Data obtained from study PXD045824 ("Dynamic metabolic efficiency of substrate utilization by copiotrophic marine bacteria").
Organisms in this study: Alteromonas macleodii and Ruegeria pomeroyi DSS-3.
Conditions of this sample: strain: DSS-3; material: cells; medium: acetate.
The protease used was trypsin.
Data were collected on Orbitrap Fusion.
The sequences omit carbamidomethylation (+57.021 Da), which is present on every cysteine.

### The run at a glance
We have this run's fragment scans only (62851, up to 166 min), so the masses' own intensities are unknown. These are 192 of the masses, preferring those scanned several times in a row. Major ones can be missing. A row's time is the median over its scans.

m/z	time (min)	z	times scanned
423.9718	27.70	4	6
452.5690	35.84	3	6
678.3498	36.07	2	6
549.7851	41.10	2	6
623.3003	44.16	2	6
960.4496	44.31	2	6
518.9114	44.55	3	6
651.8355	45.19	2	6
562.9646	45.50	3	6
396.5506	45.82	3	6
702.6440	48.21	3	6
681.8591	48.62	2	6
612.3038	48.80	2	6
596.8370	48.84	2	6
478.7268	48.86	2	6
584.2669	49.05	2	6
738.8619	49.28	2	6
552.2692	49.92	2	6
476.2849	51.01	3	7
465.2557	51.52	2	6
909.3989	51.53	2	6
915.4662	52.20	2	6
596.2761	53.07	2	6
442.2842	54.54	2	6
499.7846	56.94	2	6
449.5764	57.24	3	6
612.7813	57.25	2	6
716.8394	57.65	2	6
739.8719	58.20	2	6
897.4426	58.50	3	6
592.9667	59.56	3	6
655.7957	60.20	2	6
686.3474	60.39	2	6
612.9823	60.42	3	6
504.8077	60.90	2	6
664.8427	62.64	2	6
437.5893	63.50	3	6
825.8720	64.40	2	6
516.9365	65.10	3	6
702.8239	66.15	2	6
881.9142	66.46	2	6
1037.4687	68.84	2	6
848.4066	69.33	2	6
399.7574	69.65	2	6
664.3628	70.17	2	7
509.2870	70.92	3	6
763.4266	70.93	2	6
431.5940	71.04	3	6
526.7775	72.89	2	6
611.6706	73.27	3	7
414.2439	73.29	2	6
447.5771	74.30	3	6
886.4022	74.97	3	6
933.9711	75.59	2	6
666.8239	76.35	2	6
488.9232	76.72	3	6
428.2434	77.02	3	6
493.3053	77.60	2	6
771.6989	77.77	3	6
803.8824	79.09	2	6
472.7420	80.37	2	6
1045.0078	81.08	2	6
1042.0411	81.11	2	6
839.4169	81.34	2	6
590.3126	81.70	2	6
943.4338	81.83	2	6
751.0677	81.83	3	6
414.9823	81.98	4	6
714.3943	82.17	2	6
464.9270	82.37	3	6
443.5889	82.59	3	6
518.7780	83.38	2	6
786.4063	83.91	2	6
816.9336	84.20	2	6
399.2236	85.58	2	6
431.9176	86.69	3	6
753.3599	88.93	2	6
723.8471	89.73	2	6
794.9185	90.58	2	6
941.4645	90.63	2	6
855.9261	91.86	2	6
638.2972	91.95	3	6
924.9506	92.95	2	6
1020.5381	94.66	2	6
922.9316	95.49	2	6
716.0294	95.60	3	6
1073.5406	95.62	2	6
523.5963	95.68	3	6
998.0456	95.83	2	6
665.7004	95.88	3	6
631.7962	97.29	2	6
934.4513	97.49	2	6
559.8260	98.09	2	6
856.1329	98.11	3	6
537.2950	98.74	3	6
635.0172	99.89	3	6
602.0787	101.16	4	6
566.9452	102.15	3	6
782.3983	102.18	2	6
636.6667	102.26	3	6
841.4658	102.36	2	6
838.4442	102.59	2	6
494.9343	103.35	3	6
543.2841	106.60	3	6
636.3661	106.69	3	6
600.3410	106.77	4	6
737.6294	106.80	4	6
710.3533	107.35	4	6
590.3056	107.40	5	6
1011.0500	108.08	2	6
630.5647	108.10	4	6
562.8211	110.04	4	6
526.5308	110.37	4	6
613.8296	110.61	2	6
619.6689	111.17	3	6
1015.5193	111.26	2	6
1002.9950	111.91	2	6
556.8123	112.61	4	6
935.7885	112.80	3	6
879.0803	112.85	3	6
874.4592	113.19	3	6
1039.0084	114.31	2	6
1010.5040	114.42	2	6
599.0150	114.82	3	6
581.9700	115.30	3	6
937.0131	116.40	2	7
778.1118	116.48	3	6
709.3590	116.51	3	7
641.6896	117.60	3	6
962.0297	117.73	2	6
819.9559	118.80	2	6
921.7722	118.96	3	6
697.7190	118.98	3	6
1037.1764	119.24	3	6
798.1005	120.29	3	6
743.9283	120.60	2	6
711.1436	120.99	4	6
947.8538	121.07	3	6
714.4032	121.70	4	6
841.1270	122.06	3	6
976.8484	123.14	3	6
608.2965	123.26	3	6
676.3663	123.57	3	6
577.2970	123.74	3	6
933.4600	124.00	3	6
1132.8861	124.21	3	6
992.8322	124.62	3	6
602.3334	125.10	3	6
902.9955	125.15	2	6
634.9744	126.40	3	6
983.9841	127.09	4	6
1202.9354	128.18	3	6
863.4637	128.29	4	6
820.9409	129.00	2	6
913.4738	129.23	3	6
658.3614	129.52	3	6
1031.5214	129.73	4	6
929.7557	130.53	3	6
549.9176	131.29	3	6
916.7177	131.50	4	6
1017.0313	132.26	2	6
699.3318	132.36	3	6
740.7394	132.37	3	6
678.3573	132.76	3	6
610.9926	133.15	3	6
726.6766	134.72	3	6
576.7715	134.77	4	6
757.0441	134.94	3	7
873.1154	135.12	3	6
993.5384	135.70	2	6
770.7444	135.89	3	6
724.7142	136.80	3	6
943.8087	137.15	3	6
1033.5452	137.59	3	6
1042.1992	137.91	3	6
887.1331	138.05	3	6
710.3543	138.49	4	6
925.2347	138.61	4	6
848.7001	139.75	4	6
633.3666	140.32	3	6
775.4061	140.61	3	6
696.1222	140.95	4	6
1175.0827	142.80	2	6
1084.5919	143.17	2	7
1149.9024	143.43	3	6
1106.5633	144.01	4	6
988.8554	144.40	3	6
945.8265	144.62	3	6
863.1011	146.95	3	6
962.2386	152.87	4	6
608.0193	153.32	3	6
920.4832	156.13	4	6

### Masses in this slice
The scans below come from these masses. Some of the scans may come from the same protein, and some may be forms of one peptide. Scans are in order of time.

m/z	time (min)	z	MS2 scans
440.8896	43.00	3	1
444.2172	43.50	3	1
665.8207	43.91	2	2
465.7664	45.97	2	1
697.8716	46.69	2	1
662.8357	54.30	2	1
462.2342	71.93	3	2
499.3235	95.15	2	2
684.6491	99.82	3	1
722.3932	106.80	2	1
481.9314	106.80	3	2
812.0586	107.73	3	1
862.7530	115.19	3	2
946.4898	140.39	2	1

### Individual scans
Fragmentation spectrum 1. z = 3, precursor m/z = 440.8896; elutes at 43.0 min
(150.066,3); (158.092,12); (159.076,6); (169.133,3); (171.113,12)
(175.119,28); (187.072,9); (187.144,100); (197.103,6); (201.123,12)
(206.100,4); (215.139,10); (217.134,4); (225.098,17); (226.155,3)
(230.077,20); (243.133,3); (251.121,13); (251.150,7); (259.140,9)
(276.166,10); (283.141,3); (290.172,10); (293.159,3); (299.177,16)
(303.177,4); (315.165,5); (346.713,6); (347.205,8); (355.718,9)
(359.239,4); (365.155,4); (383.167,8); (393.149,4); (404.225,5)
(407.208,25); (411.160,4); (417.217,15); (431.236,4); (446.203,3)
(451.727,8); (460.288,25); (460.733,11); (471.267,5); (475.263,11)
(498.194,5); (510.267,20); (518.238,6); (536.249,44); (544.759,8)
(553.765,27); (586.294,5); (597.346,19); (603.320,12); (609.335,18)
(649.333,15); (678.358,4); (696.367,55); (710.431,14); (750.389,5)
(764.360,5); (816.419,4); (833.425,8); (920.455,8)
Proposed peptide: TLGESHSVYATR - confident
Peaks accounted for:
(150.066,3) <unknown>; (158.092,12) <y1-17>; (159.076,6) <internal-GE-28>; (169.133,3) <unknown>; (171.113,12) <internal-LG>
(175.119,28) <y1>; (187.072,9) <internal-GE>; (187.144,100) <a2>; (197.103,6) <internal-SH-28>; (201.123,12) <unknown>
(206.100,4) <unknown>; (215.139,10) <b2>; (217.134,4) <unknown>; (225.098,17) <internal-SH>; (226.155,3) <unknown>
(230.077,20) <unknown>; (243.133,3) <unknown>; (251.121,13) <unknown>; (251.150,7) <unknown>; (259.140,9) <y2-17>
(276.166,10) <y2>; (283.141,3) <unknown>; (290.172,10) <unknown>; (293.159,3) <unknown>; (299.177,16) <unknown>
(303.177,4) <unknown>; (315.165,5) <unknown>; (346.713,6) <unknown>; (347.205,8) <y3>; (355.718,9) <unknown>
(359.239,4) <unknown>; (365.155,4) <unknown>; (383.167,8) <unknown>; (393.149,4) <unknown>; (404.225,5) <unknown>
(407.208,25) <unknown>; (411.160,4) <internal-GESH>; (417.217,15) <y7(2+)>; (431.236,4) <unknown>; (446.203,3) <unknown>
(451.727,8) <y8-18(2+)>; (460.288,25) <unknown>; (460.733,11) <y8(2+)>; (471.267,5) <unknown>; (475.263,11) <unknown>
(498.194,5) <unknown>; (510.267,20) <y4>; (518.238,6) <unknown>; (536.249,44) <unknown>; (544.759,8) <y10-18(2+)>
(553.765,27) <y10(2+)>; (586.294,5) <unknown>; (597.346,19) <unknown>; (603.320,12) <unknown>; (609.335,18) <y5>
(649.333,15) <unknown>; (678.358,4) <y6-18>; (696.367,55) <y6>; (710.431,14) <unknown>; (750.389,5) <unknown>
(764.360,5) <unknown>; (816.419,4) <unknown>; (833.425,8) <y7>; (920.455,8) <y8>
Further peaks fit a co-eluting peptide: GGDLEMTR, charge 2, m/z 439.71; its peaks: b3 230.077, y3 407.208, y4 536.249, y5 649.333, y6 764.360

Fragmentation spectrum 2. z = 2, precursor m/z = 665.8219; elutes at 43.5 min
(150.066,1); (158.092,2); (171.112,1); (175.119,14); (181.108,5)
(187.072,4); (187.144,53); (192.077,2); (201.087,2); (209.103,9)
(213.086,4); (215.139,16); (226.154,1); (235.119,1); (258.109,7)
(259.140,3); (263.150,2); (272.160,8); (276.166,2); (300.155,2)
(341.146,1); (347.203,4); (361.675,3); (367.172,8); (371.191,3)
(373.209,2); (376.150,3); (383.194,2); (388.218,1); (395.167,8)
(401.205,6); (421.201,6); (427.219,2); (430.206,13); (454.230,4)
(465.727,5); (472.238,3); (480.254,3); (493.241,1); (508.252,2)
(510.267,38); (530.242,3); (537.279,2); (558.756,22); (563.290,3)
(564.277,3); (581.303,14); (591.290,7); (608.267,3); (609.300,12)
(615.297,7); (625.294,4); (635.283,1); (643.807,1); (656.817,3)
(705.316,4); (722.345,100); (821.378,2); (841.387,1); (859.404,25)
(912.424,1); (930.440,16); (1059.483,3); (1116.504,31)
Proposed peptide: TLGEAHPDYATR - confident
Peaks accounted for:
(150.066,1) <unknown>; (158.092,2) <y1-17>; (171.112,1) <internal-LG>; (175.119,14) <y1>; (181.108,5) <internal-AH-28>
(187.072,4) <internal-GE>; (187.144,53) <a2>; (192.077,2) <unknown>; (201.087,2) <internal-EA>; (209.103,9) <internal-AH>
(213.086,4) <internal-PD>; (215.139,16) <b2>; (226.154,1) <unknown>; (235.119,1) <internal-HP>; (258.109,7) <internal-GEA>
(259.140,3) <y2-17>; (263.150,2) <unknown>; (272.160,8) <b3>; (276.166,2) <y2>; (300.155,2) <internal-LGE>
(341.146,1) <unknown>; (347.203,4) <y3>; (361.675,3) <y6(2+)>; (367.172,8) <unknown>; (371.191,3) <internal-LGEA>
(373.209,2) <a4>; (376.150,3) <internal-PDY>; (383.194,2) <b4-18>; (388.218,1) <unknown>; (395.167,8) <internal-GEAH>
(401.205,6) <b4>; (421.201,6) <y7-18(2+)>; (427.219,2) <unknown>; (430.206,13) <y7(2+)>; (454.230,4) <b5-18>
(465.727,5) <y8(2+)>; (472.238,3) <b5>; (480.254,3) <unknown>; (493.241,1) <y4-17>; (508.252,2) <unknown>
(510.267,38) <y4>; (530.242,3) <y9(2+)>; (537.279,2) <unknown>; (558.756,22) <y10(2+)>; (563.290,3) <unknown>
(564.277,3) <unknown>; (581.303,14) <a6>; (591.290,7) <b6-18>; (608.267,3) <y5-17>; (609.300,12) <b6>
(615.297,7) <y11(2+)>; (625.294,4) <y5>; (635.283,1) <unknown>; (643.807,1) <unknown>; (656.817,3) <p-18(2+)>
(705.316,4) <y6-17>; (722.345,100) <y6>; (821.378,2) <b8>; (841.387,1) <y7-18>; (859.404,25) <y7>
(912.424,1) <y8-18>; (930.440,16) <y8>; (1059.483,3) <y9>; (1116.504,31) <y10>

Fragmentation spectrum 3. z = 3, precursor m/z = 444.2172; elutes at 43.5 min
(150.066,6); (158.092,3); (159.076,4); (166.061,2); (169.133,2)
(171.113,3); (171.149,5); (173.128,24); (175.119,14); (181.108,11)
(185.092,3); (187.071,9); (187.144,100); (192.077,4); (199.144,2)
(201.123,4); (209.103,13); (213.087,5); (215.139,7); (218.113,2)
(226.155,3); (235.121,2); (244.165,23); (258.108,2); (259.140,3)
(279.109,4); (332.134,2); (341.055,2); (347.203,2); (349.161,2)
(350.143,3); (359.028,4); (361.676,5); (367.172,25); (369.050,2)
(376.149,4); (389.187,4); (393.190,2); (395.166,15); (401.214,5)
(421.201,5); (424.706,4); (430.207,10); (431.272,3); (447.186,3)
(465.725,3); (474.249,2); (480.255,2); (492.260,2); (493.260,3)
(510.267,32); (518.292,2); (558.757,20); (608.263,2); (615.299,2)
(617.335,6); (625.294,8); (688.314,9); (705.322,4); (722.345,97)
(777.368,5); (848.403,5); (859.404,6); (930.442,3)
Same neutral mass as scan 2, in a different charge state and at about the same time. The peaks in common include that scan's y6, y6(2+), y7, y7(2+), y8, y8(2+), y10(2+) and y11(2+).
Proposed peptide: TLGEAHPDYATR - confident
Peaks accounted for:
(150.066,6) <unknown>; (158.092,3) <y1-17>; (159.076,4) <internal-GE-28>; (166.061,2) <unknown>; (169.133,2) <unknown>
(171.113,3) <internal-LG>; (171.149,5) <unknown>; (173.128,24) <unknown>; (175.119,14) <y1>; (181.108,11) <internal-AH-28>
(185.092,3) <internal-PD-28>; (187.071,9) <internal-GE>; (187.144,100) <a2>; (192.077,4) <unknown>; (199.144,2) <unknown>
(201.123,4) <unknown>; (209.103,13) <internal-AH>; (213.087,5) <internal-PD>; (215.139,7) <b2>; (218.113,2) <unknown>
(226.155,3) <unknown>; (235.121,2) <internal-HP>; (244.165,23) <a3>; (258.108,2) <internal-GEA>; (259.140,3) <y2-17>
(279.109,4) <unknown>; (332.134,2) <unknown>; (341.055,2) <unknown>; (347.203,2) <y3>; (349.161,2) <unknown>
(350.143,3) <internal-HPD>; (359.028,4) <unknown>; (361.676,5) <y6(2+)>; (367.172,25) <unknown>; (369.050,2) <unknown>
(376.149,4) <internal-PDY>; (389.187,4) <unknown>; (393.190,2) <unknown>; (395.166,15) <internal-GEAH>; (401.214,5) <unknown>
(421.201,5) <y7-18(2+)>; (424.706,4) <unknown>; (430.207,10) <y7(2+)>; (431.272,3) <unknown>; (447.186,3) <internal-PDYA>
(465.725,3) <y8(2+)>; (474.249,2) <unknown>; (480.255,2) <unknown>; (492.260,2) <y4-18>; (493.260,3) <unknown>
(510.267,32) <y4>; (518.292,2) <unknown>; (558.757,20) <y10(2+)>; (608.263,2) <y5-17>; (615.299,2) <y11(2+)>
(617.335,6) <unknown>; (625.294,8) <y5>; (688.314,9) <unknown>; (705.322,4) <y6-17>; (722.345,97) <y6>
(777.368,5) <unknown>; (848.403,5) <unknown>; (859.404,6) <y7>; (930.442,3) <y8>

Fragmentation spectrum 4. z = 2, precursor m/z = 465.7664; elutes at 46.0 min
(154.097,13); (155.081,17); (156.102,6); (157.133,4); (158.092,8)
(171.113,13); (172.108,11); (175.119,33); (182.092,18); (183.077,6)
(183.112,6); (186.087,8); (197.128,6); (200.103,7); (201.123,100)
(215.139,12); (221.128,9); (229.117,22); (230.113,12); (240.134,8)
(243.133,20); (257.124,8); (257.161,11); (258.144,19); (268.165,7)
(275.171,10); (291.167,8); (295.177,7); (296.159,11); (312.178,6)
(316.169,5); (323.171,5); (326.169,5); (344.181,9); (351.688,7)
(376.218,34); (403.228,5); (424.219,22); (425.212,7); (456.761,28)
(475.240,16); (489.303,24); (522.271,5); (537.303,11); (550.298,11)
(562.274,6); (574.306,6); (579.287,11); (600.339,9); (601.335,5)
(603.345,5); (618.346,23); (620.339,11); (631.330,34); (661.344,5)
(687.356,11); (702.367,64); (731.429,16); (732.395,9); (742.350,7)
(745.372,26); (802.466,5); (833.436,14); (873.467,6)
Proposed peptide: QALEITQK - confident
Peaks accounted for:
(154.097,13) <unknown>; (155.081,17) <unknown>; (156.102,6) <unknown>; (157.133,4) <unknown>; (158.092,8) <unknown>
(171.113,13) <unknown>; (172.108,11) <a2>; (175.119,33) <unknown>; (182.092,18) <b2-18>; (183.077,6) <b2-17>
(183.112,6) <unknown>; (186.087,8) <unknown>; (197.128,6) <unknown>; (200.103,7) <b2>; (201.123,100) <unknown>
(215.139,12) <unknown>; (221.128,9) <unknown>; (229.117,22) <unknown>; (230.113,12) <unknown>; (240.134,8) <unknown>
(243.133,20) <unknown>; (257.124,8) <unknown>; (257.161,11) <y2-18>; (258.144,19) <y2-17>; (268.165,7) <unknown>
(275.171,10) <y2>; (291.167,8) <unknown>; (295.177,7) <b3-18>; (296.159,11) <b3-17>; (312.178,6) <unknown>
(316.169,5) <unknown>; (323.171,5) <unknown>; (326.169,5) <internal-EIT-18>; (344.181,9) <internal-EIT>; (351.688,7) <unknown>
(376.218,34) <y3>; (403.228,5) <unknown>; (424.219,22) <b4-18>; (425.212,7) <unknown>; (456.761,28) <p-18(2+)>
(475.240,16) <unknown>; (489.303,24) <y4>; (522.271,5) <unknown>; (537.303,11) <b5-18>; (550.298,11) <unknown>
(562.274,6) <unknown>; (574.306,6) <unknown>; (579.287,11) <unknown>; (600.339,9) <y5-18>; (601.335,5) <unknown>
(603.345,5) <unknown>; (618.346,23) <y5>; (620.339,11) <unknown>; (631.330,34) <unknown>; (661.344,5) <unknown>
(687.356,11) <unknown>; (702.367,64) <unknown>; (731.429,16) <y6>; (732.395,9) <unknown>; (742.350,7) <unknown>
(745.372,26) <unknown>; (802.466,5) <y7>; (833.436,14) <unknown>; (873.467,6) <unknown>
Further peaks fit a co-eluting peptide: DIAGVYHR, charge 2, m/z 465.74; its peaks: y1 175.119, b2 229.117, y2 312.178, y3 475.240, y4 574.306, y5 631.330, y6 702.367

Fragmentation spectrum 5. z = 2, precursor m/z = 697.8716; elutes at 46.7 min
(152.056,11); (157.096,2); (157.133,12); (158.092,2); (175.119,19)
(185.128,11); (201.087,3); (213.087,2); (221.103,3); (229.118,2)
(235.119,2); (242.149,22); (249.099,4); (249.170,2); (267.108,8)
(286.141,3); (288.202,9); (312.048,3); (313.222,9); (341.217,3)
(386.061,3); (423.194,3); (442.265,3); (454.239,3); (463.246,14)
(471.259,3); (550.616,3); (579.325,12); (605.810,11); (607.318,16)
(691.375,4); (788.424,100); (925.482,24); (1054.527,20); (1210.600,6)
Proposed peptide: ALGVEHPSTQTVR - confident
Peaks accounted for:
(152.056,11) <unknown>; (157.096,2) <internal-GV>; (157.133,12) <a2>; (158.092,2) <y1-17>; (175.119,19) <y1>
(185.128,11) <b2>; (201.087,3) <unknown>; (213.087,2) <unknown>; (221.103,3) <unknown>; (229.118,2) <internal-VE>
(235.119,2) <internal-HP>; (242.149,22) <b3>; (249.099,4) <internal-EH-18>; (249.170,2) <unknown>; (267.108,8) <internal-EH>
(286.141,3) <internal-GVE>; (288.202,9) <unknown>; (312.048,3) <unknown>; (313.222,9) <a4>; (341.217,3) <b4>
(386.061,3) <unknown>; (423.194,3) <unknown>; (442.265,3) <unknown>; (454.239,3) <y8-18(2+)>; (463.246,14) <y8(2+)>
(471.259,3) <unknown>; (550.616,3) <unknown>; (579.325,12) <a6>; (605.810,11) <y11(2+)>; (607.318,16) <b6>
(691.375,4) <y6>; (788.424,100) <y7>; (925.482,24) <y8>; (1054.527,20) <y9>; (1210.600,6) <unknown>

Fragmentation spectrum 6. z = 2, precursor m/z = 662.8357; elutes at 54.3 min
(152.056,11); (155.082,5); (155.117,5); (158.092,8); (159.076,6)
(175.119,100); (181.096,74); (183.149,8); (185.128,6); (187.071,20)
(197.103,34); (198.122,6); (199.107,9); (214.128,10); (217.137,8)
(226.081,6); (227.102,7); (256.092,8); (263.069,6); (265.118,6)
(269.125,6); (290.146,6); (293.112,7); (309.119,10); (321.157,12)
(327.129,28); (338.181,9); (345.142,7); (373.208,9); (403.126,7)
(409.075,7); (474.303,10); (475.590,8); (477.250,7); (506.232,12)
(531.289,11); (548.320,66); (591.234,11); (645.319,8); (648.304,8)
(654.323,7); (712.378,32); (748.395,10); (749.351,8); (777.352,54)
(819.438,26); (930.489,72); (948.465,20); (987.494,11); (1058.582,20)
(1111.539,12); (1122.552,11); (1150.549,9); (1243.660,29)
Proposed peptide: GRYEAAEPLYR - confident
Peaks accounted for:
(152.056,11) <unknown>; (155.082,5) <unknown>; (155.117,5) <unknown>; (158.092,8) <y1-17>; (159.076,6) <unknown>
(175.119,100) <y1>; (181.096,74) <unknown>; (183.149,8) <unknown>; (185.128,6) <unknown>; (187.071,20) <unknown>
(197.103,34) <b2-17>; (198.122,6) <unknown>; (199.107,9) <internal-EP-28>; (214.128,10) <b2>; (217.137,8) <unknown>
(226.081,6) <unknown>; (227.102,7) <internal-EP>; (256.092,8) <unknown>; (263.069,6) <unknown>; (265.118,6) <internal-YE-28>
(269.125,6) <unknown>; (290.146,6) <unknown>; (293.112,7) <internal-YE>; (309.119,10) <unknown>; (321.157,12) <y2-17>
(327.129,28) <unknown>; (338.181,9) <y2>; (345.142,7) <unknown>; (373.208,9) <unknown>; (403.126,7) <unknown>
(409.075,7) <unknown>; (474.303,10) <unknown>; (475.590,8) <unknown>; (477.250,7) <unknown>; (506.232,12) <b4>
(531.289,11) <y4-17>; (548.320,66) <y4>; (591.234,11) <unknown>; (645.319,8) <unknown>; (648.304,8) <b6>
(654.323,7) <p-17(2+)>; (712.378,32) <unknown>; (748.395,10) <y6>; (749.351,8) <a7>; (777.352,54) <b7>
(819.438,26) <y7>; (930.489,72) <unknown>; (948.465,20) <y8>; (987.494,11) <b9>; (1058.582,20) <unknown>
(1111.539,12) <y9>; (1122.552,11) <a10>; (1150.549,9) <b10>; (1243.660,29) <unknown>

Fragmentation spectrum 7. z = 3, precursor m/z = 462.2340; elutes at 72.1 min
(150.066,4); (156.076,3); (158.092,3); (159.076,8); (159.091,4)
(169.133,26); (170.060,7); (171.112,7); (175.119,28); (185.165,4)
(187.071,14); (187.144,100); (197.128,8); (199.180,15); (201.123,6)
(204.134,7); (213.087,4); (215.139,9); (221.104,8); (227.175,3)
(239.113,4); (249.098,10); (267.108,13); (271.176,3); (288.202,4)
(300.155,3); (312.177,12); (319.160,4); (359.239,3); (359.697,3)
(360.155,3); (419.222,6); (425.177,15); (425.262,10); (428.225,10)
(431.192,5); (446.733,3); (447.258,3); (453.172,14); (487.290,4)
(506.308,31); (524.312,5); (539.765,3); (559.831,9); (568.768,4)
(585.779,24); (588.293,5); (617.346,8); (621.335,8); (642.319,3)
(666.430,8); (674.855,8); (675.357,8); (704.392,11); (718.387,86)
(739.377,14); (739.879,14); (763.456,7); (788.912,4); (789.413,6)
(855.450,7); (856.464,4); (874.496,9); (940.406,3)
Proposed peptide: TLGEEHPDFAIR - confident
Peaks accounted for:
(150.066,4) <unknown>; (156.076,3) <unknown>; (158.092,3) <y1-17>; (159.076,8) <internal-GE-28>; (159.091,4) <unknown>
(169.133,26) <unknown>; (170.060,7) <unknown>; (171.112,7) <internal-LG>; (175.119,28) <y1>; (185.165,4) <unknown>
(187.071,14) <internal-GE>; (187.144,100) <a2>; (197.128,8) <b2-18>; (199.180,15) <unknown>; (201.123,6) <unknown>
(204.134,7) <unknown>; (213.087,4) <internal-PD>; (215.139,9) <b2>; (221.104,8) <unknown>; (227.175,3) <unknown>
(239.113,4) <internal-EH-28>; (249.098,10) <internal-EH-18>; (267.108,13) <internal-EH>; (271.176,3) <y2-17>; (288.202,4) <y2>
(300.155,3) <internal-LGE>; (312.177,12) <unknown>; (319.160,4) <unknown>; (359.239,3) <y3>; (359.697,3) <y6(2+)>
(360.155,3) <internal-PDF>; (419.222,6) <y7-18(2+)>; (425.177,15) <unknown>; (425.262,10) <unknown>; (428.225,10) <y7(2+)>
(431.192,5) <b8-18(2+)>; (446.733,3) <unknown>; (447.258,3) <unknown>; (453.172,14) <internal-GEEH>; (487.290,4) <unknown>
(506.308,31) <y4>; (524.312,5) <unknown>; (539.765,3) <unknown>; (559.831,9) <unknown>; (568.768,4) <unknown>
(585.779,24) <y10(2+)>; (588.293,5) <unknown>; (617.346,8) <unknown>; (621.335,8) <y5>; (642.319,3) <y11(2+)>
(666.430,8) <unknown>; (674.855,8) <unknown>; (675.357,8) <unknown>; (704.392,11) <unknown>; (718.387,86) <y6>
(739.377,14) <unknown>; (739.879,14) <unknown>; (763.456,7) <unknown>; (788.912,4) <unknown>; (789.413,6) <unknown>
(855.450,7) <y7>; (856.464,4) <unknown>; (874.496,9) <unknown>; (940.406,3) <unknown>

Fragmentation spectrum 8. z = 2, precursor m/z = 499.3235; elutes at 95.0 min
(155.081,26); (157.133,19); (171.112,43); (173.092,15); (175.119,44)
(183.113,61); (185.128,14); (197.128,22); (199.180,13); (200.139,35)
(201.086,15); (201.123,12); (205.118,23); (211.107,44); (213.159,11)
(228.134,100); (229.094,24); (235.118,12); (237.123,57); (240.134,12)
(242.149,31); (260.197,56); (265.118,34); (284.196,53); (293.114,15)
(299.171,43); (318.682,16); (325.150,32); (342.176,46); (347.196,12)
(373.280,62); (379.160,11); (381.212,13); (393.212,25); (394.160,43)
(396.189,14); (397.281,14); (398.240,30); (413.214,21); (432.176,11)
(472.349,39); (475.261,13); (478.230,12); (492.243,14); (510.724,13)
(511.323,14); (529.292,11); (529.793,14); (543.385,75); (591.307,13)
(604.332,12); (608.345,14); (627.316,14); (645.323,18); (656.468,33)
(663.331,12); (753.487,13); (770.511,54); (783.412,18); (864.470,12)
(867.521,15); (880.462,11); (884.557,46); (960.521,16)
Proposed peptide: LNNLAVLLK - confident
Peaks accounted for:
(155.081,26) <unknown>; (157.133,19) <unknown>; (171.112,43) <unknown>; (173.092,15) <unknown>; (175.119,44) <unknown>
(183.113,61) <unknown>; (185.128,14) <unknown>; (197.128,22) <unknown>; (199.180,13) <unknown>; (200.139,35) <a2>
(201.086,15) <unknown>; (201.123,12) <unknown>; (205.118,23) <unknown>; (211.107,44) <b2-17>; (213.159,11) <unknown>
(228.134,100) <b2>; (229.094,24) <unknown>; (235.118,12) <unknown>; (237.123,57) <unknown>; (240.134,12) <unknown>
(242.149,31) <unknown>; (260.197,56) <y2>; (265.118,34) <unknown>; (284.196,53) <internal-LAV>; (293.114,15) <unknown>
(299.171,43) <internal-NLA>; (318.682,16) <unknown>; (325.150,32) <b3-17>; (342.176,46) <b3>; (347.196,12) <unknown>
(373.280,62) <y3>; (379.160,11) <unknown>; (381.212,13) <unknown>; (393.212,25) <unknown>; (394.160,43) <unknown>
(396.189,14) <unknown>; (397.281,14) <internal-LAVL>; (398.240,30) <internal-NLAV>; (413.214,21) <internal-NNLA>; (432.176,11) <unknown>
(472.349,39) <y4>; (475.261,13) <unknown>; (478.230,12) <unknown>; (492.243,14) <unknown>; (510.724,13) <unknown>
(511.323,14) <unknown>; (529.292,11) <unknown>; (529.793,14) <unknown>; (543.385,75) <y5>; (591.307,13) <unknown>
(604.332,12) <unknown>; (608.345,14) <b6-17>; (627.316,14) <unknown>; (645.323,18) <unknown>; (656.468,33) <y6>
(663.331,12) <unknown>; (753.487,13) <y7-17>; (770.511,54) <y7>; (783.412,18) <unknown>; (864.470,12) <unknown>
(867.521,15) <y8-17>; (880.462,11) <unknown>; (884.557,46) <y8>; (960.521,16) <unknown>

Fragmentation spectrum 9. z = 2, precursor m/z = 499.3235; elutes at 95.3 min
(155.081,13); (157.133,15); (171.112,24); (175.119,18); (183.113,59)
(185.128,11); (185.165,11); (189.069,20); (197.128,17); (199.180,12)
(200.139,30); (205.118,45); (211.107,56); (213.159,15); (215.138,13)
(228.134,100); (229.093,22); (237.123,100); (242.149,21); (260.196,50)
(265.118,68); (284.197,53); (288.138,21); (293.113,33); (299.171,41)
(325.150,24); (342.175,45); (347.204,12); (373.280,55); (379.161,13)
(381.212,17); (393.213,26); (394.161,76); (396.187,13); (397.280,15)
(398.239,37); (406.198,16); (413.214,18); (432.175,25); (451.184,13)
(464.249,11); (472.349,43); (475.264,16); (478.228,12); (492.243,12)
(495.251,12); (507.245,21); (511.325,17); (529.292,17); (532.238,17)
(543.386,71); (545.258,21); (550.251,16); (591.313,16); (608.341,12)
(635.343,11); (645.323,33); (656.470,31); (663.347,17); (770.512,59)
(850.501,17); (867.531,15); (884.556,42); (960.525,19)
Same precursor as scan 8 and at about the same time. Shared peaks include that scan's b3, y2, y3, y4, y5, y6, y7 and y8.
Proposed peptide: LNNLAVLLK - confident
Peaks accounted for:
(155.081,13) <unknown>; (157.133,15) <unknown>; (171.112,24) <unknown>; (175.119,18) <unknown>; (183.113,59) <unknown>
(185.128,11) <unknown>; (185.165,11) <unknown>; (189.069,20) <unknown>; (197.128,17) <unknown>; (199.180,12) <unknown>
(200.139,30) <a2>; (205.118,45) <unknown>; (211.107,56) <b2-17>; (213.159,15) <unknown>; (215.138,13) <unknown>
(228.134,100) <b2>; (229.093,22) <unknown>; (237.123,100) <unknown>; (242.149,21) <unknown>; (260.196,50) <y2>
(265.118,68) <unknown>; (284.197,53) <internal-LAV>; (288.138,21) <unknown>; (293.113,33) <unknown>; (299.171,41) <internal-NLA>
(325.150,24) <b3-17>; (342.175,45) <b3>; (347.204,12) <unknown>; (373.280,55) <y3>; (379.161,13) <unknown>
(381.212,17) <unknown>; (393.213,26) <unknown>; (394.161,76) <unknown>; (396.187,13) <unknown>; (397.280,15) <internal-LAVL>
(398.239,37) <internal-NLAV>; (406.198,16) <unknown>; (413.214,18) <internal-NNLA>; (432.175,25) <unknown>; (451.184,13) <unknown>
(464.249,11) <unknown>; (472.349,43) <y4>; (475.264,16) <unknown>; (478.228,12) <unknown>; (492.243,12) <unknown>
(495.251,12) <unknown>; (507.245,21) <unknown>; (511.325,17) <unknown>; (529.292,17) <unknown>; (532.238,17) <unknown>
(543.386,71) <y5>; (545.258,21) <unknown>; (550.251,16) <unknown>; (591.313,16) <unknown>; (608.341,12) <b6-17>
(635.343,11) <unknown>; (645.323,33) <unknown>; (656.470,31) <y6>; (663.347,17) <unknown>; (770.512,59) <y7>
(850.501,17) <unknown>; (867.531,15) <y8-17>; (884.556,42) <y8>; (960.525,19) <unknown>

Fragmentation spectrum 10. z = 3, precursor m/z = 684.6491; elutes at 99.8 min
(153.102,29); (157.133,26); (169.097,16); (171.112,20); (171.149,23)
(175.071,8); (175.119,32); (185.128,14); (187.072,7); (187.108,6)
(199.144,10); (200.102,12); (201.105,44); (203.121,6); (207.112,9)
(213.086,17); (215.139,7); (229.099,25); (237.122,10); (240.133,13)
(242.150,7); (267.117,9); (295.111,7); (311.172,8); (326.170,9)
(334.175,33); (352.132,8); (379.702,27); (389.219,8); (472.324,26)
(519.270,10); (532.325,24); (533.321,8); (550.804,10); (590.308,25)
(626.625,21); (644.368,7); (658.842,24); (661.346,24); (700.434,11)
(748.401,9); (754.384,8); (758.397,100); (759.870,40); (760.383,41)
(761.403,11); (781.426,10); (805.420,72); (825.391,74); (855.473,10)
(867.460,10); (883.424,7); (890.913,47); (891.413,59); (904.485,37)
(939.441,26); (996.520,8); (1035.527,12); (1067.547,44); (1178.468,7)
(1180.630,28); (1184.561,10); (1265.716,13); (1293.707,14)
Proposed peptide: SSPMMSDTDREDLDAILR - confident
Peaks accounted for:
(153.102,29) <unknown>; (157.133,26) <unknown>; (169.097,16) <unknown>; (171.112,20) <unknown>; (171.149,23) <unknown>
(175.071,8) <b2>; (175.119,32) <y1>; (185.128,14) <unknown>; (187.072,7) <unknown>; (187.108,6) <unknown>
(199.144,10) <unknown>; (200.102,12) <unknown>; (201.105,44) <unknown>; (203.121,6) <unknown>; (207.112,9) <unknown>
(213.086,17) <unknown>; (215.139,7) <unknown>; (229.099,25) <unknown>; (237.122,10) <unknown>; (240.133,13) <unknown>
(242.150,7) <unknown>; (267.117,9) <unknown>; (295.111,7) <unknown>; (311.172,8) <unknown>; (326.170,9) <unknown>
(334.175,33) <unknown>; (352.132,8) <unknown>; (379.702,27) <unknown>; (389.219,8) <unknown>; (472.324,26) <y4>
(519.270,10) <unknown>; (532.325,24) <unknown>; (533.321,8) <unknown>; (550.804,10) <y9(2+)>; (590.308,25) <unknown>
(626.625,21) <y16(3+)>; (644.368,7) <unknown>; (658.842,24) <y11(2+)>; (661.346,24) <unknown>; (700.434,11) <y6>
(748.401,9) <unknown>; (754.384,8) <unknown>; (758.397,100) <unknown>; (759.870,40) <y13(2+)>; (760.383,41) <unknown>
(761.403,11) <unknown>; (781.426,10) <unknown>; (805.420,72) <unknown>; (825.391,74) <y14(2+)>; (855.473,10) <unknown>
(867.460,10) <unknown>; (883.424,7) <unknown>; (890.913,47) <y15(2+)>; (891.413,59) <y15(2+) M+1>; (904.485,37) <unknown>
(939.441,26) <y16(2+)>; (996.520,8) <unknown>; (1035.527,12) <unknown>; (1067.547,44) <unknown>; (1178.468,7) <unknown>
(1180.630,28) <unknown>; (1184.561,10) <unknown>; (1265.716,13) <unknown>; (1293.707,14) <unknown>

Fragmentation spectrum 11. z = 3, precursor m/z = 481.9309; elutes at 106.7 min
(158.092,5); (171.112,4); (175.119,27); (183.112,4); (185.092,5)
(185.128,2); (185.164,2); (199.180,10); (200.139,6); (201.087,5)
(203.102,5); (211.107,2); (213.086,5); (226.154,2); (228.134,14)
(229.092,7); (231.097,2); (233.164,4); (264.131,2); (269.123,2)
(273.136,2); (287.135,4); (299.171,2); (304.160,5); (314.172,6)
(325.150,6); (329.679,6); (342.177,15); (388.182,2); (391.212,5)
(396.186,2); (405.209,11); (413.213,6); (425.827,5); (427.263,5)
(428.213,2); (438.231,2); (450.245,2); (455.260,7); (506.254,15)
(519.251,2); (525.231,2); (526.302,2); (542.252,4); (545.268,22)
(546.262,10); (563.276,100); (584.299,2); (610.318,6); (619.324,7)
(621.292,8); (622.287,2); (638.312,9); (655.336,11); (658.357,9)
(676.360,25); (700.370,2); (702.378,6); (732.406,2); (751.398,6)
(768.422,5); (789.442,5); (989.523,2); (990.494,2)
Proposed peptide: LNNLAELLGTTER - confident
Peaks accounted for:
(158.092,5) <y1-17>; (171.112,4) <internal-LG>; (175.119,27) <y1>; (183.112,4) <unknown>; (185.092,5) <internal-TT-18>
(185.128,2) <internal-LA>; (185.164,2) <unknown>; (199.180,10) <unknown>; (200.139,6) <a2>; (201.087,5) <internal-AE>
(203.102,5) <internal-TT>; (211.107,2) <b2-17>; (213.086,5) <internal-TE-18>; (226.154,2) <unknown>; (228.134,14) <b2>
(229.092,7) <internal-NN>; (231.097,2) <internal-TE>; (233.164,4) <unknown>; (264.131,2) <unknown>; (269.123,2) <unknown>
(273.136,2) <y5-18(2+)>; (287.135,4) <y2-17>; (299.171,2) <internal-NLA>; (304.160,5) <y2>; (314.172,6) <internal-LAE>
(325.150,6) <b3-17>; (329.679,6) <y6-18(2+)>; (342.177,15) <b3>; (388.182,2) <y3-17>; (391.212,5) <unknown>
(396.186,2) <unknown>; (405.209,11) <y3>; (413.213,6) <internal-NNLA>; (425.827,5) <unknown>; (427.263,5) <a4>
(428.213,2) <internal-NLAE>; (438.231,2) <b4-17>; (450.245,2) <unknown>; (455.260,7) <b4>; (506.254,15) <y4>
(519.251,2) <unknown>; (525.231,2) <unknown>; (526.302,2) <b5>; (542.252,4) <unknown>; (545.268,22) <y5-18>
(546.262,10) <unknown>; (563.276,100) <y5>; (584.299,2) <unknown>; (610.318,6) <unknown>; (619.324,7) <unknown>
(621.292,8) <unknown>; (622.287,2) <unknown>; (638.312,9) <b6-17>; (655.336,11) <b6>; (658.357,9) <y6-18>
(676.360,25) <y6>; (700.370,2) <unknown>; (702.378,6) <unknown>; (732.406,2) <unknown>; (751.398,6) <b7-17>
(768.422,5) <b7>; (789.442,5) <y7>; (989.523,2) <y9>; (990.494,2) <unknown>

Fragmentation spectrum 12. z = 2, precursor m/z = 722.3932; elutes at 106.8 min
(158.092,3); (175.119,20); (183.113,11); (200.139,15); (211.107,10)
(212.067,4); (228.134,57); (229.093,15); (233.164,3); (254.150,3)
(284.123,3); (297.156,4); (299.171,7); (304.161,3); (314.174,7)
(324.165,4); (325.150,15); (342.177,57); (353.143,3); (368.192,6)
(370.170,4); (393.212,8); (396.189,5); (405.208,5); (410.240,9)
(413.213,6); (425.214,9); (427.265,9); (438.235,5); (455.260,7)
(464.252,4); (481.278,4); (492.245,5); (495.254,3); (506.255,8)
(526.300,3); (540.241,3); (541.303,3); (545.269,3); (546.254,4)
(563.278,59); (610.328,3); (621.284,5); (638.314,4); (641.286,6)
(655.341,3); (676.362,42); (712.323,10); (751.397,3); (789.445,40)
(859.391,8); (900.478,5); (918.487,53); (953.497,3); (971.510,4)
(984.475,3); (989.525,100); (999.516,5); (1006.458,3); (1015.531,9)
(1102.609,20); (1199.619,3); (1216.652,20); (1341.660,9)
Same neutral mass as scan 11, at another charge and at about the same time. The peaks in common include that scan's y1, y2, y3, y4, y5, y6, y7 and y9.
Proposed peptide: LNNLAELLGTTER - confident
Peaks accounted for:
(158.092,3) <y1-17>; (175.119,20) <y1>; (183.113,11) <unknown>; (200.139,15) <a2>; (211.107,10) <b2-17>
(212.067,4) <unknown>; (228.134,57) <b2>; (229.093,15) <internal-NN>; (233.164,3) <unknown>; (254.150,3) <unknown>
(284.123,3) <unknown>; (297.156,4) <unknown>; (299.171,7) <internal-NLA>; (304.161,3) <y2>; (314.174,7) <unknown>
(324.165,4) <b3-18>; (325.150,15) <b3-17>; (342.177,57) <b3>; (353.143,3) <unknown>; (368.192,6) <unknown>
(370.170,4) <unknown>; (393.212,8) <unknown>; (396.189,5) <unknown>; (405.208,5) <y3>; (410.240,9) <unknown>
(413.213,6) <internal-NNLA>; (425.214,9) <unknown>; (427.265,9) <a4>; (438.235,5) <b4-17>; (455.260,7) <b4>
(464.252,4) <unknown>; (481.278,4) <unknown>; (492.245,5) <unknown>; (495.254,3) <unknown>; (506.255,8) <y4>
(526.300,3) <b5>; (540.241,3) <unknown>; (541.303,3) <unknown>; (545.269,3) <y5-18>; (546.254,4) <y5-17>
(563.278,59) <y5>; (610.328,3) <unknown>; (621.284,5) <unknown>; (638.314,4) <b6-17>; (641.286,6) <unknown>
(655.341,3) <b6>; (676.362,42) <y6>; (712.323,10) <unknown>; (751.397,3) <b7-17>; (789.445,40) <y7>
(859.391,8) <unknown>; (900.478,5) <y8-18>; (918.487,53) <y8>; (953.497,3) <unknown>; (971.510,4) <y9-18>
(984.475,3) <unknown>; (989.525,100) <y9>; (999.516,5) <unknown>; (1006.458,3) <unknown>; (1015.531,9) <unknown>
(1102.609,20) <y10>; (1199.619,3) <y11-17>; (1216.652,20) <y11>; (1341.660,9) <unknown>

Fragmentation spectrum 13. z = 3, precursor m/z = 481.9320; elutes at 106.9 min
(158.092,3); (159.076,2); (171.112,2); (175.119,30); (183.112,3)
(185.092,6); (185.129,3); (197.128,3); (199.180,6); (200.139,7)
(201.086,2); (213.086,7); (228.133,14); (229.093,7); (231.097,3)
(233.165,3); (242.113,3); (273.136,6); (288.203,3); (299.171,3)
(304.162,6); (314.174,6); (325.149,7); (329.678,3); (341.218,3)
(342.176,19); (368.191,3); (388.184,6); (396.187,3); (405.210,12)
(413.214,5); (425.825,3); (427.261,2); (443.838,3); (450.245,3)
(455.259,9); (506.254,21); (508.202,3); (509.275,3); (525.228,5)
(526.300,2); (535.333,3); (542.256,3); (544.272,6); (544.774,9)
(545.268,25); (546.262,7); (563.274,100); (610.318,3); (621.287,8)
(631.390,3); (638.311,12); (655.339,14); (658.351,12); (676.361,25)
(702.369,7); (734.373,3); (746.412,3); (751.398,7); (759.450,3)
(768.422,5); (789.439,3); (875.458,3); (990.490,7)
Same neutral mass as scan 12, at another charge and at about the same time. Shared peaks include that scan's b6, y1, y2, y3, y4, y5, y6 and y7.
Proposed peptide: LNNLAELLGTTER - confident
Peaks accounted for:
(158.092,3) <y1-17>; (159.076,2) <internal-GT>; (171.112,2) <internal-LG>; (175.119,30) <y1>; (183.112,3) <unknown>
(185.092,6) <unknown>; (185.129,3) <internal-LA>; (197.128,3) <unknown>; (199.180,6) <unknown>; (200.139,7) <a2>
(201.086,2) <internal-AE>; (213.086,7) <internal-TE-18>; (228.133,14) <b2>; (229.093,7) <internal-NN>; (231.097,3) <internal-TE>
(233.165,3) <unknown>; (242.113,3) <unknown>; (273.136,6) <y5-18(2+)>; (288.203,3) <unknown>; (299.171,3) <internal-NLA>
(304.162,6) <y2>; (314.174,6) <unknown>; (325.149,7) <b3-17>; (329.678,3) <y6-18(2+)>; (341.218,3) <unknown>
(342.176,19) <b3>; (368.191,3) <unknown>; (388.184,6) <y3-17>; (396.187,3) <unknown>; (405.210,12) <y3>
(413.214,5) <internal-NNLA>; (425.825,3) <unknown>; (427.261,2) <a4>; (443.838,3) <unknown>; (450.245,3) <unknown>
(455.259,9) <b4>; (506.254,21) <y4>; (508.202,3) <unknown>; (509.275,3) <b5-17>; (525.228,5) <unknown>
(526.300,2) <b5>; (535.333,3) <unknown>; (542.256,3) <unknown>; (544.272,6) <unknown>; (544.774,9) <unknown>
(545.268,25) <y5-18>; (546.262,7) <unknown>; (563.274,100) <y5>; (610.318,3) <unknown>; (621.287,8) <unknown>
(631.390,3) <unknown>; (638.311,12) <b6-17>; (655.339,14) <b6>; (658.351,12) <y6-18>; (676.361,25) <y6>
(702.369,7) <unknown>; (734.373,3) <unknown>; (746.412,3) <unknown>; (751.398,7) <b7-17>; (759.450,3) <unknown>
(768.422,5) <b7>; (789.439,3) <y7>; (875.458,3) <unknown>; (990.490,7) <unknown>
Further peaks fit a co-eluting peptide: AGLAHIPVIVGGIIPDEDSQKLR, charge 5, m/z 480.47; its peaks: y2 288.203, b5 450.245, y5 631.390, y6 746.412, b8 759.450, y7 875.458

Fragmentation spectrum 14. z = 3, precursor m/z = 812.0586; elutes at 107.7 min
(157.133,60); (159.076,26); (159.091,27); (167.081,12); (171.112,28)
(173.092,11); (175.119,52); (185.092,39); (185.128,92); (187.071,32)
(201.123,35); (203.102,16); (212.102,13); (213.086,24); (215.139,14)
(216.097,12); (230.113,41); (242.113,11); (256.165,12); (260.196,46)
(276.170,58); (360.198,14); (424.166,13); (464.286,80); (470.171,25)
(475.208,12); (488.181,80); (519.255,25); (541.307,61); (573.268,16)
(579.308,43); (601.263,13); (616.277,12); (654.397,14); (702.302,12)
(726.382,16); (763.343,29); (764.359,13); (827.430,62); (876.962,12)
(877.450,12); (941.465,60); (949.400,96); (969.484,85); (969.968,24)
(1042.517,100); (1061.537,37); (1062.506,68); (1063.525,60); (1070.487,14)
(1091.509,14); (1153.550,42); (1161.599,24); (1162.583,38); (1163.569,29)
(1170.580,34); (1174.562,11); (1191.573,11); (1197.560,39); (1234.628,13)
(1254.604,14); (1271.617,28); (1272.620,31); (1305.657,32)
Proposed peptide: ADFKPGSMDITTQTNTFDGFIK - confident
Peaks accounted for:
(157.133,60) <unknown>; (159.076,26) <a2>; (159.091,27) <unknown>; (167.081,12) <unknown>; (171.112,28) <unknown>
(173.092,11) <unknown>; (175.119,52) <unknown>; (185.092,39) <unknown>; (185.128,92) <unknown>; (187.071,32) <b2>
(201.123,35) <unknown>; (203.102,16) <unknown>; (212.102,13) <unknown>; (213.086,24) <unknown>; (215.139,14) <unknown>
(216.097,12) <unknown>; (230.113,41) <unknown>; (242.113,11) <internal-PGS>; (256.165,12) <unknown>; (260.196,46) <y2>
(276.170,58) <unknown>; (360.198,14) <unknown>; (424.166,13) <unknown>; (464.286,80) <y4>; (470.171,25) <unknown>
(475.208,12) <b9(2+)>; (488.181,80) <internal-PGSMD>; (519.255,25) <unknown>; (541.307,61) <unknown>; (573.268,16) <b11-18(2+)>
(579.308,43) <y5>; (601.263,13) <internal-PGSMDI>; (616.277,12) <unknown>; (654.397,14) <unknown>; (702.302,12) <unknown>
(726.382,16) <y6>; (763.343,29) <unknown>; (764.359,13) <unknown>; (827.430,62) <y7>; (876.962,12) <unknown>
(877.450,12) <unknown>; (941.465,60) <y8>; (949.400,96) <b9>; (969.484,85) <unknown>; (969.968,24) <unknown>
(1042.517,100) <y9>; (1061.537,37) <unknown>; (1062.506,68) <unknown>; (1063.525,60) <unknown>; (1070.487,14) <unknown>
(1091.509,14) <unknown>; (1153.550,42) <y10-17>; (1161.599,24) <unknown>; (1162.583,38) <unknown>; (1163.569,29) <unknown>
(1170.580,34) <y10>; (1174.562,11) <unknown>; (1191.573,11) <unknown>; (1197.560,39) <unknown>; (1234.628,13) <unknown>
(1254.604,14) <y11-17>; (1271.617,28) <y11>; (1272.620,31) <y11 M+1>; (1305.657,32) <unknown>

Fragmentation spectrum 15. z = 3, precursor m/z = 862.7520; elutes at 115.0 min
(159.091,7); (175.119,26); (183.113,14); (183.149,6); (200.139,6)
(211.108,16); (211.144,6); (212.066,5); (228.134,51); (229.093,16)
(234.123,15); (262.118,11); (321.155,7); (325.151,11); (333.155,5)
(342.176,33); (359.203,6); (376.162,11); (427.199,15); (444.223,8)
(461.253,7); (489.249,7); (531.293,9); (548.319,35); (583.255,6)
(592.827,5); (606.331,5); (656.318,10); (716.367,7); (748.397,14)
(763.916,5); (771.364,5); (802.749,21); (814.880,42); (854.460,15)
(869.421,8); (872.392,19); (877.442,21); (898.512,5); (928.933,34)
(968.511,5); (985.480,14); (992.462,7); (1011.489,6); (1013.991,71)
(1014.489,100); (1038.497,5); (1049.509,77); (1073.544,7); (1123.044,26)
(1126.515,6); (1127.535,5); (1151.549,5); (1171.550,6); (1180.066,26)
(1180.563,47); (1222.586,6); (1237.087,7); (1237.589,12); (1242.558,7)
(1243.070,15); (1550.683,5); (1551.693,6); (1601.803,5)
Proposed peptide: LNNFAGLLDSTERYDEAEPLYR - confident
Peaks accounted for:
(159.091,7) <unknown>; (175.119,26) <y1>; (183.113,14) <unknown>; (183.149,6) <internal-PL-28>; (200.139,6) <a2>
(211.108,16) <b2-17>; (211.144,6) <internal-PL>; (212.066,5) <unknown>; (228.134,51) <b2>; (229.093,16) <internal-NN>
(234.123,15) <internal-NF-28>; (262.118,11) <internal-NF>; (321.155,7) <y2-17>; (325.151,11) <b3-17>; (333.155,5) <internal-NFA>
(342.176,33) <b3>; (359.203,6) <unknown>; (376.162,11) <internal-NNF>; (427.199,15) <unknown>; (444.223,8) <unknown>
(461.253,7) <a4>; (489.249,7) <b4>; (531.293,9) <y4-17>; (548.319,35) <y4>; (583.255,6) <unknown>
(592.827,5) <unknown>; (606.331,5) <unknown>; (656.318,10) <y10(2+)>; (716.367,7) <b13(2+)>; (748.397,14) <y6>
(763.916,5) <unknown>; (771.364,5) <y12(2+)>; (802.749,21) <unknown>; (814.880,42) <y13(2+)>; (854.460,15) <unknown>
(869.421,8) <unknown>; (872.392,19) <y14(2+)>; (877.442,21) <y7>; (898.512,5) <unknown>; (928.933,34) <y15(2+)>
(968.511,5) <unknown>; (985.480,14) <y16(2+)>; (992.462,7) <y8>; (1011.489,6) <unknown>; (1013.991,71) <y17(2+)>
(1014.489,100) <y17(2+) M+1>; (1038.497,5) <unknown>; (1049.509,77) <y18(2+)>; (1073.544,7) <unknown>; (1123.044,26) <y19(2+)>
(1126.515,6) <unknown>; (1127.535,5) <unknown>; (1151.549,5) <unknown>; (1171.550,6) <y20-17(2+)>; (1180.066,26) <y20(2+)>
(1180.563,47) <y20(2+) M+1>; (1222.586,6) <unknown>; (1237.087,7) <y21(2+)>; (1237.589,12) <y21(2+) M+1>; (1242.558,7) <unknown>
(1243.070,15) <unknown>; (1550.683,5) <unknown>; (1551.693,6) <unknown>; (1601.803,5) <unknown>

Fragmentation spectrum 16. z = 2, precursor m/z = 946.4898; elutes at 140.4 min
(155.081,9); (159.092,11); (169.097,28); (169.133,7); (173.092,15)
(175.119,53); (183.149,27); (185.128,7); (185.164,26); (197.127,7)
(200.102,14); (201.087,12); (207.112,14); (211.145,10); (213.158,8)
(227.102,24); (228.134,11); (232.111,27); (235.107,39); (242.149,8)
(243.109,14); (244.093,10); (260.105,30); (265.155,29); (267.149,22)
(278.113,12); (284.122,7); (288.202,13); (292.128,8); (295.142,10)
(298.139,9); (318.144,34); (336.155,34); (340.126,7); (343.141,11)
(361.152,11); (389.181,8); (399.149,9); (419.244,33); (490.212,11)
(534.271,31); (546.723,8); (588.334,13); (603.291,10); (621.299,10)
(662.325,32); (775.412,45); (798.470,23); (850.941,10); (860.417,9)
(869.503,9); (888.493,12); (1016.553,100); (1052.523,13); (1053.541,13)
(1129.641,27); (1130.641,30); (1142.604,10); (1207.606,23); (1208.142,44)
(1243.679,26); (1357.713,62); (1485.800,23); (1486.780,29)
Proposed peptide: YATAQNNLAGLLQDMLR - confident
Peaks accounted for:
(155.081,9) <internal-AT-18>; (159.092,11) <unknown>; (169.097,28) <unknown>; (169.133,7) <unknown>; (173.092,15) <internal-AT>
(175.119,53) <y1>; (183.149,27) <unknown>; (185.128,7) <internal-LA>; (185.164,26) <unknown>; (197.127,7) <unknown>
(200.102,14) <internal-AQ>; (201.087,12) <unknown>; (207.112,14) <a2>; (211.145,10) <unknown>; (213.158,8) <unknown>
(227.102,24) <unknown>; (228.134,11) <internal-NL>; (232.111,27) <unknown>; (235.107,39) <b2>; (242.149,8) <internal-LQ>
(243.109,14) <internal-QN>; (244.093,10) <internal-QD>; (260.105,30) <unknown>; (265.155,29) <unknown>; (267.149,22) <unknown>
(278.113,12) <unknown>; (284.122,7) <unknown>; (288.202,13) <y2>; (292.128,8) <unknown>; (295.142,10) <unknown>
(298.139,9) <unknown>; (318.144,34) <b3-18>; (336.155,34) <b3>; (340.126,7) <unknown>; (343.141,11) <unknown>
(361.152,11) <unknown>; (389.181,8) <b4-18>; (399.149,9) <unknown>; (419.244,33) <y3>; (490.212,11) <unknown>
(534.271,31) <y4>; (546.723,8) <unknown>; (588.334,13) <unknown>; (603.291,10) <unknown>; (621.299,10) <unknown>
(662.325,32) <y5>; (775.412,45) <y6>; (798.470,23) <unknown>; (850.941,10) <unknown>; (860.417,9) <unknown>
(869.503,9) <unknown>; (888.493,12) <y7>; (1016.553,100) <y9>; (1052.523,13) <unknown>; (1053.541,13) <unknown>
(1129.641,27) <y10>; (1130.641,30) <y10 M+1>; (1142.604,10) <unknown>; (1207.606,23) <unknown>; (1208.142,44) <unknown>
(1243.679,26) <y11>; (1357.713,62) <y12>; (1485.800,23) <unknown>; (1486.780,29) <unknown>

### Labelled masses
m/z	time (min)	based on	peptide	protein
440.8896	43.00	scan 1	TLGESHSVYATR	TPR domain protein (Q5LU72)
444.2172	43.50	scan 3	TLGEAHPDYATR	TPR domain protein (Q5LU72)
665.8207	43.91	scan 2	TLGEAHPDYATR	TPR domain protein (Q5LU72)
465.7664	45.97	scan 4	QALEITQK	TPR domain protein (Q5LU72)
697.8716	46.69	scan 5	ALGVEHPSTQTVR	TPR domain protein (Q5LU72)
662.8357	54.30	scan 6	GRYEAAEPLYR	TPR domain protein (Q5LU72)
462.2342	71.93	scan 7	TLGEEHPDFAIR	TPR domain protein (Q5LU72)
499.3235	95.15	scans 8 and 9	LNNLAVLLK	TPR domain protein (Q5LU72)
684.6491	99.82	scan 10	SSPMMSDTDREDLDAILR	TPR domain protein (Q5LU72)
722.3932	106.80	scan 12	LNNLAELLGTTER	TPR domain protein (Q5LU72)
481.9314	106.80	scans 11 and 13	LNNLAELLGTTER	TPR domain protein (Q5LU72)
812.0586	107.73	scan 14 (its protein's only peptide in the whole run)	ADFKPGSMDITTQTNTFDGFIK	Cytochrome c oxidase, subunit IV domain protein (Q5LX95) (rests on one peptide)
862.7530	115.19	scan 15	LNNFAGLLDSTERYDEAEPLYR	TPR domain protein (Q5LU72)
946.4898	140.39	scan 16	YATAQNNLAGLLQDMLR	TPR domain protein (Q5LU72)

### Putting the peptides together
- Scans 1, 2, 3, 4, 5, 6, 7, 8, 9, 10, 11, 12, 13, 15 and 16: 11 peptides of TPR domain protein (SPO1186, Q5LU72). These scans cover residues 4-21, 163-173, 190-206, 224-248, 258-286, 308-341 and 350-362 of its 374 residues.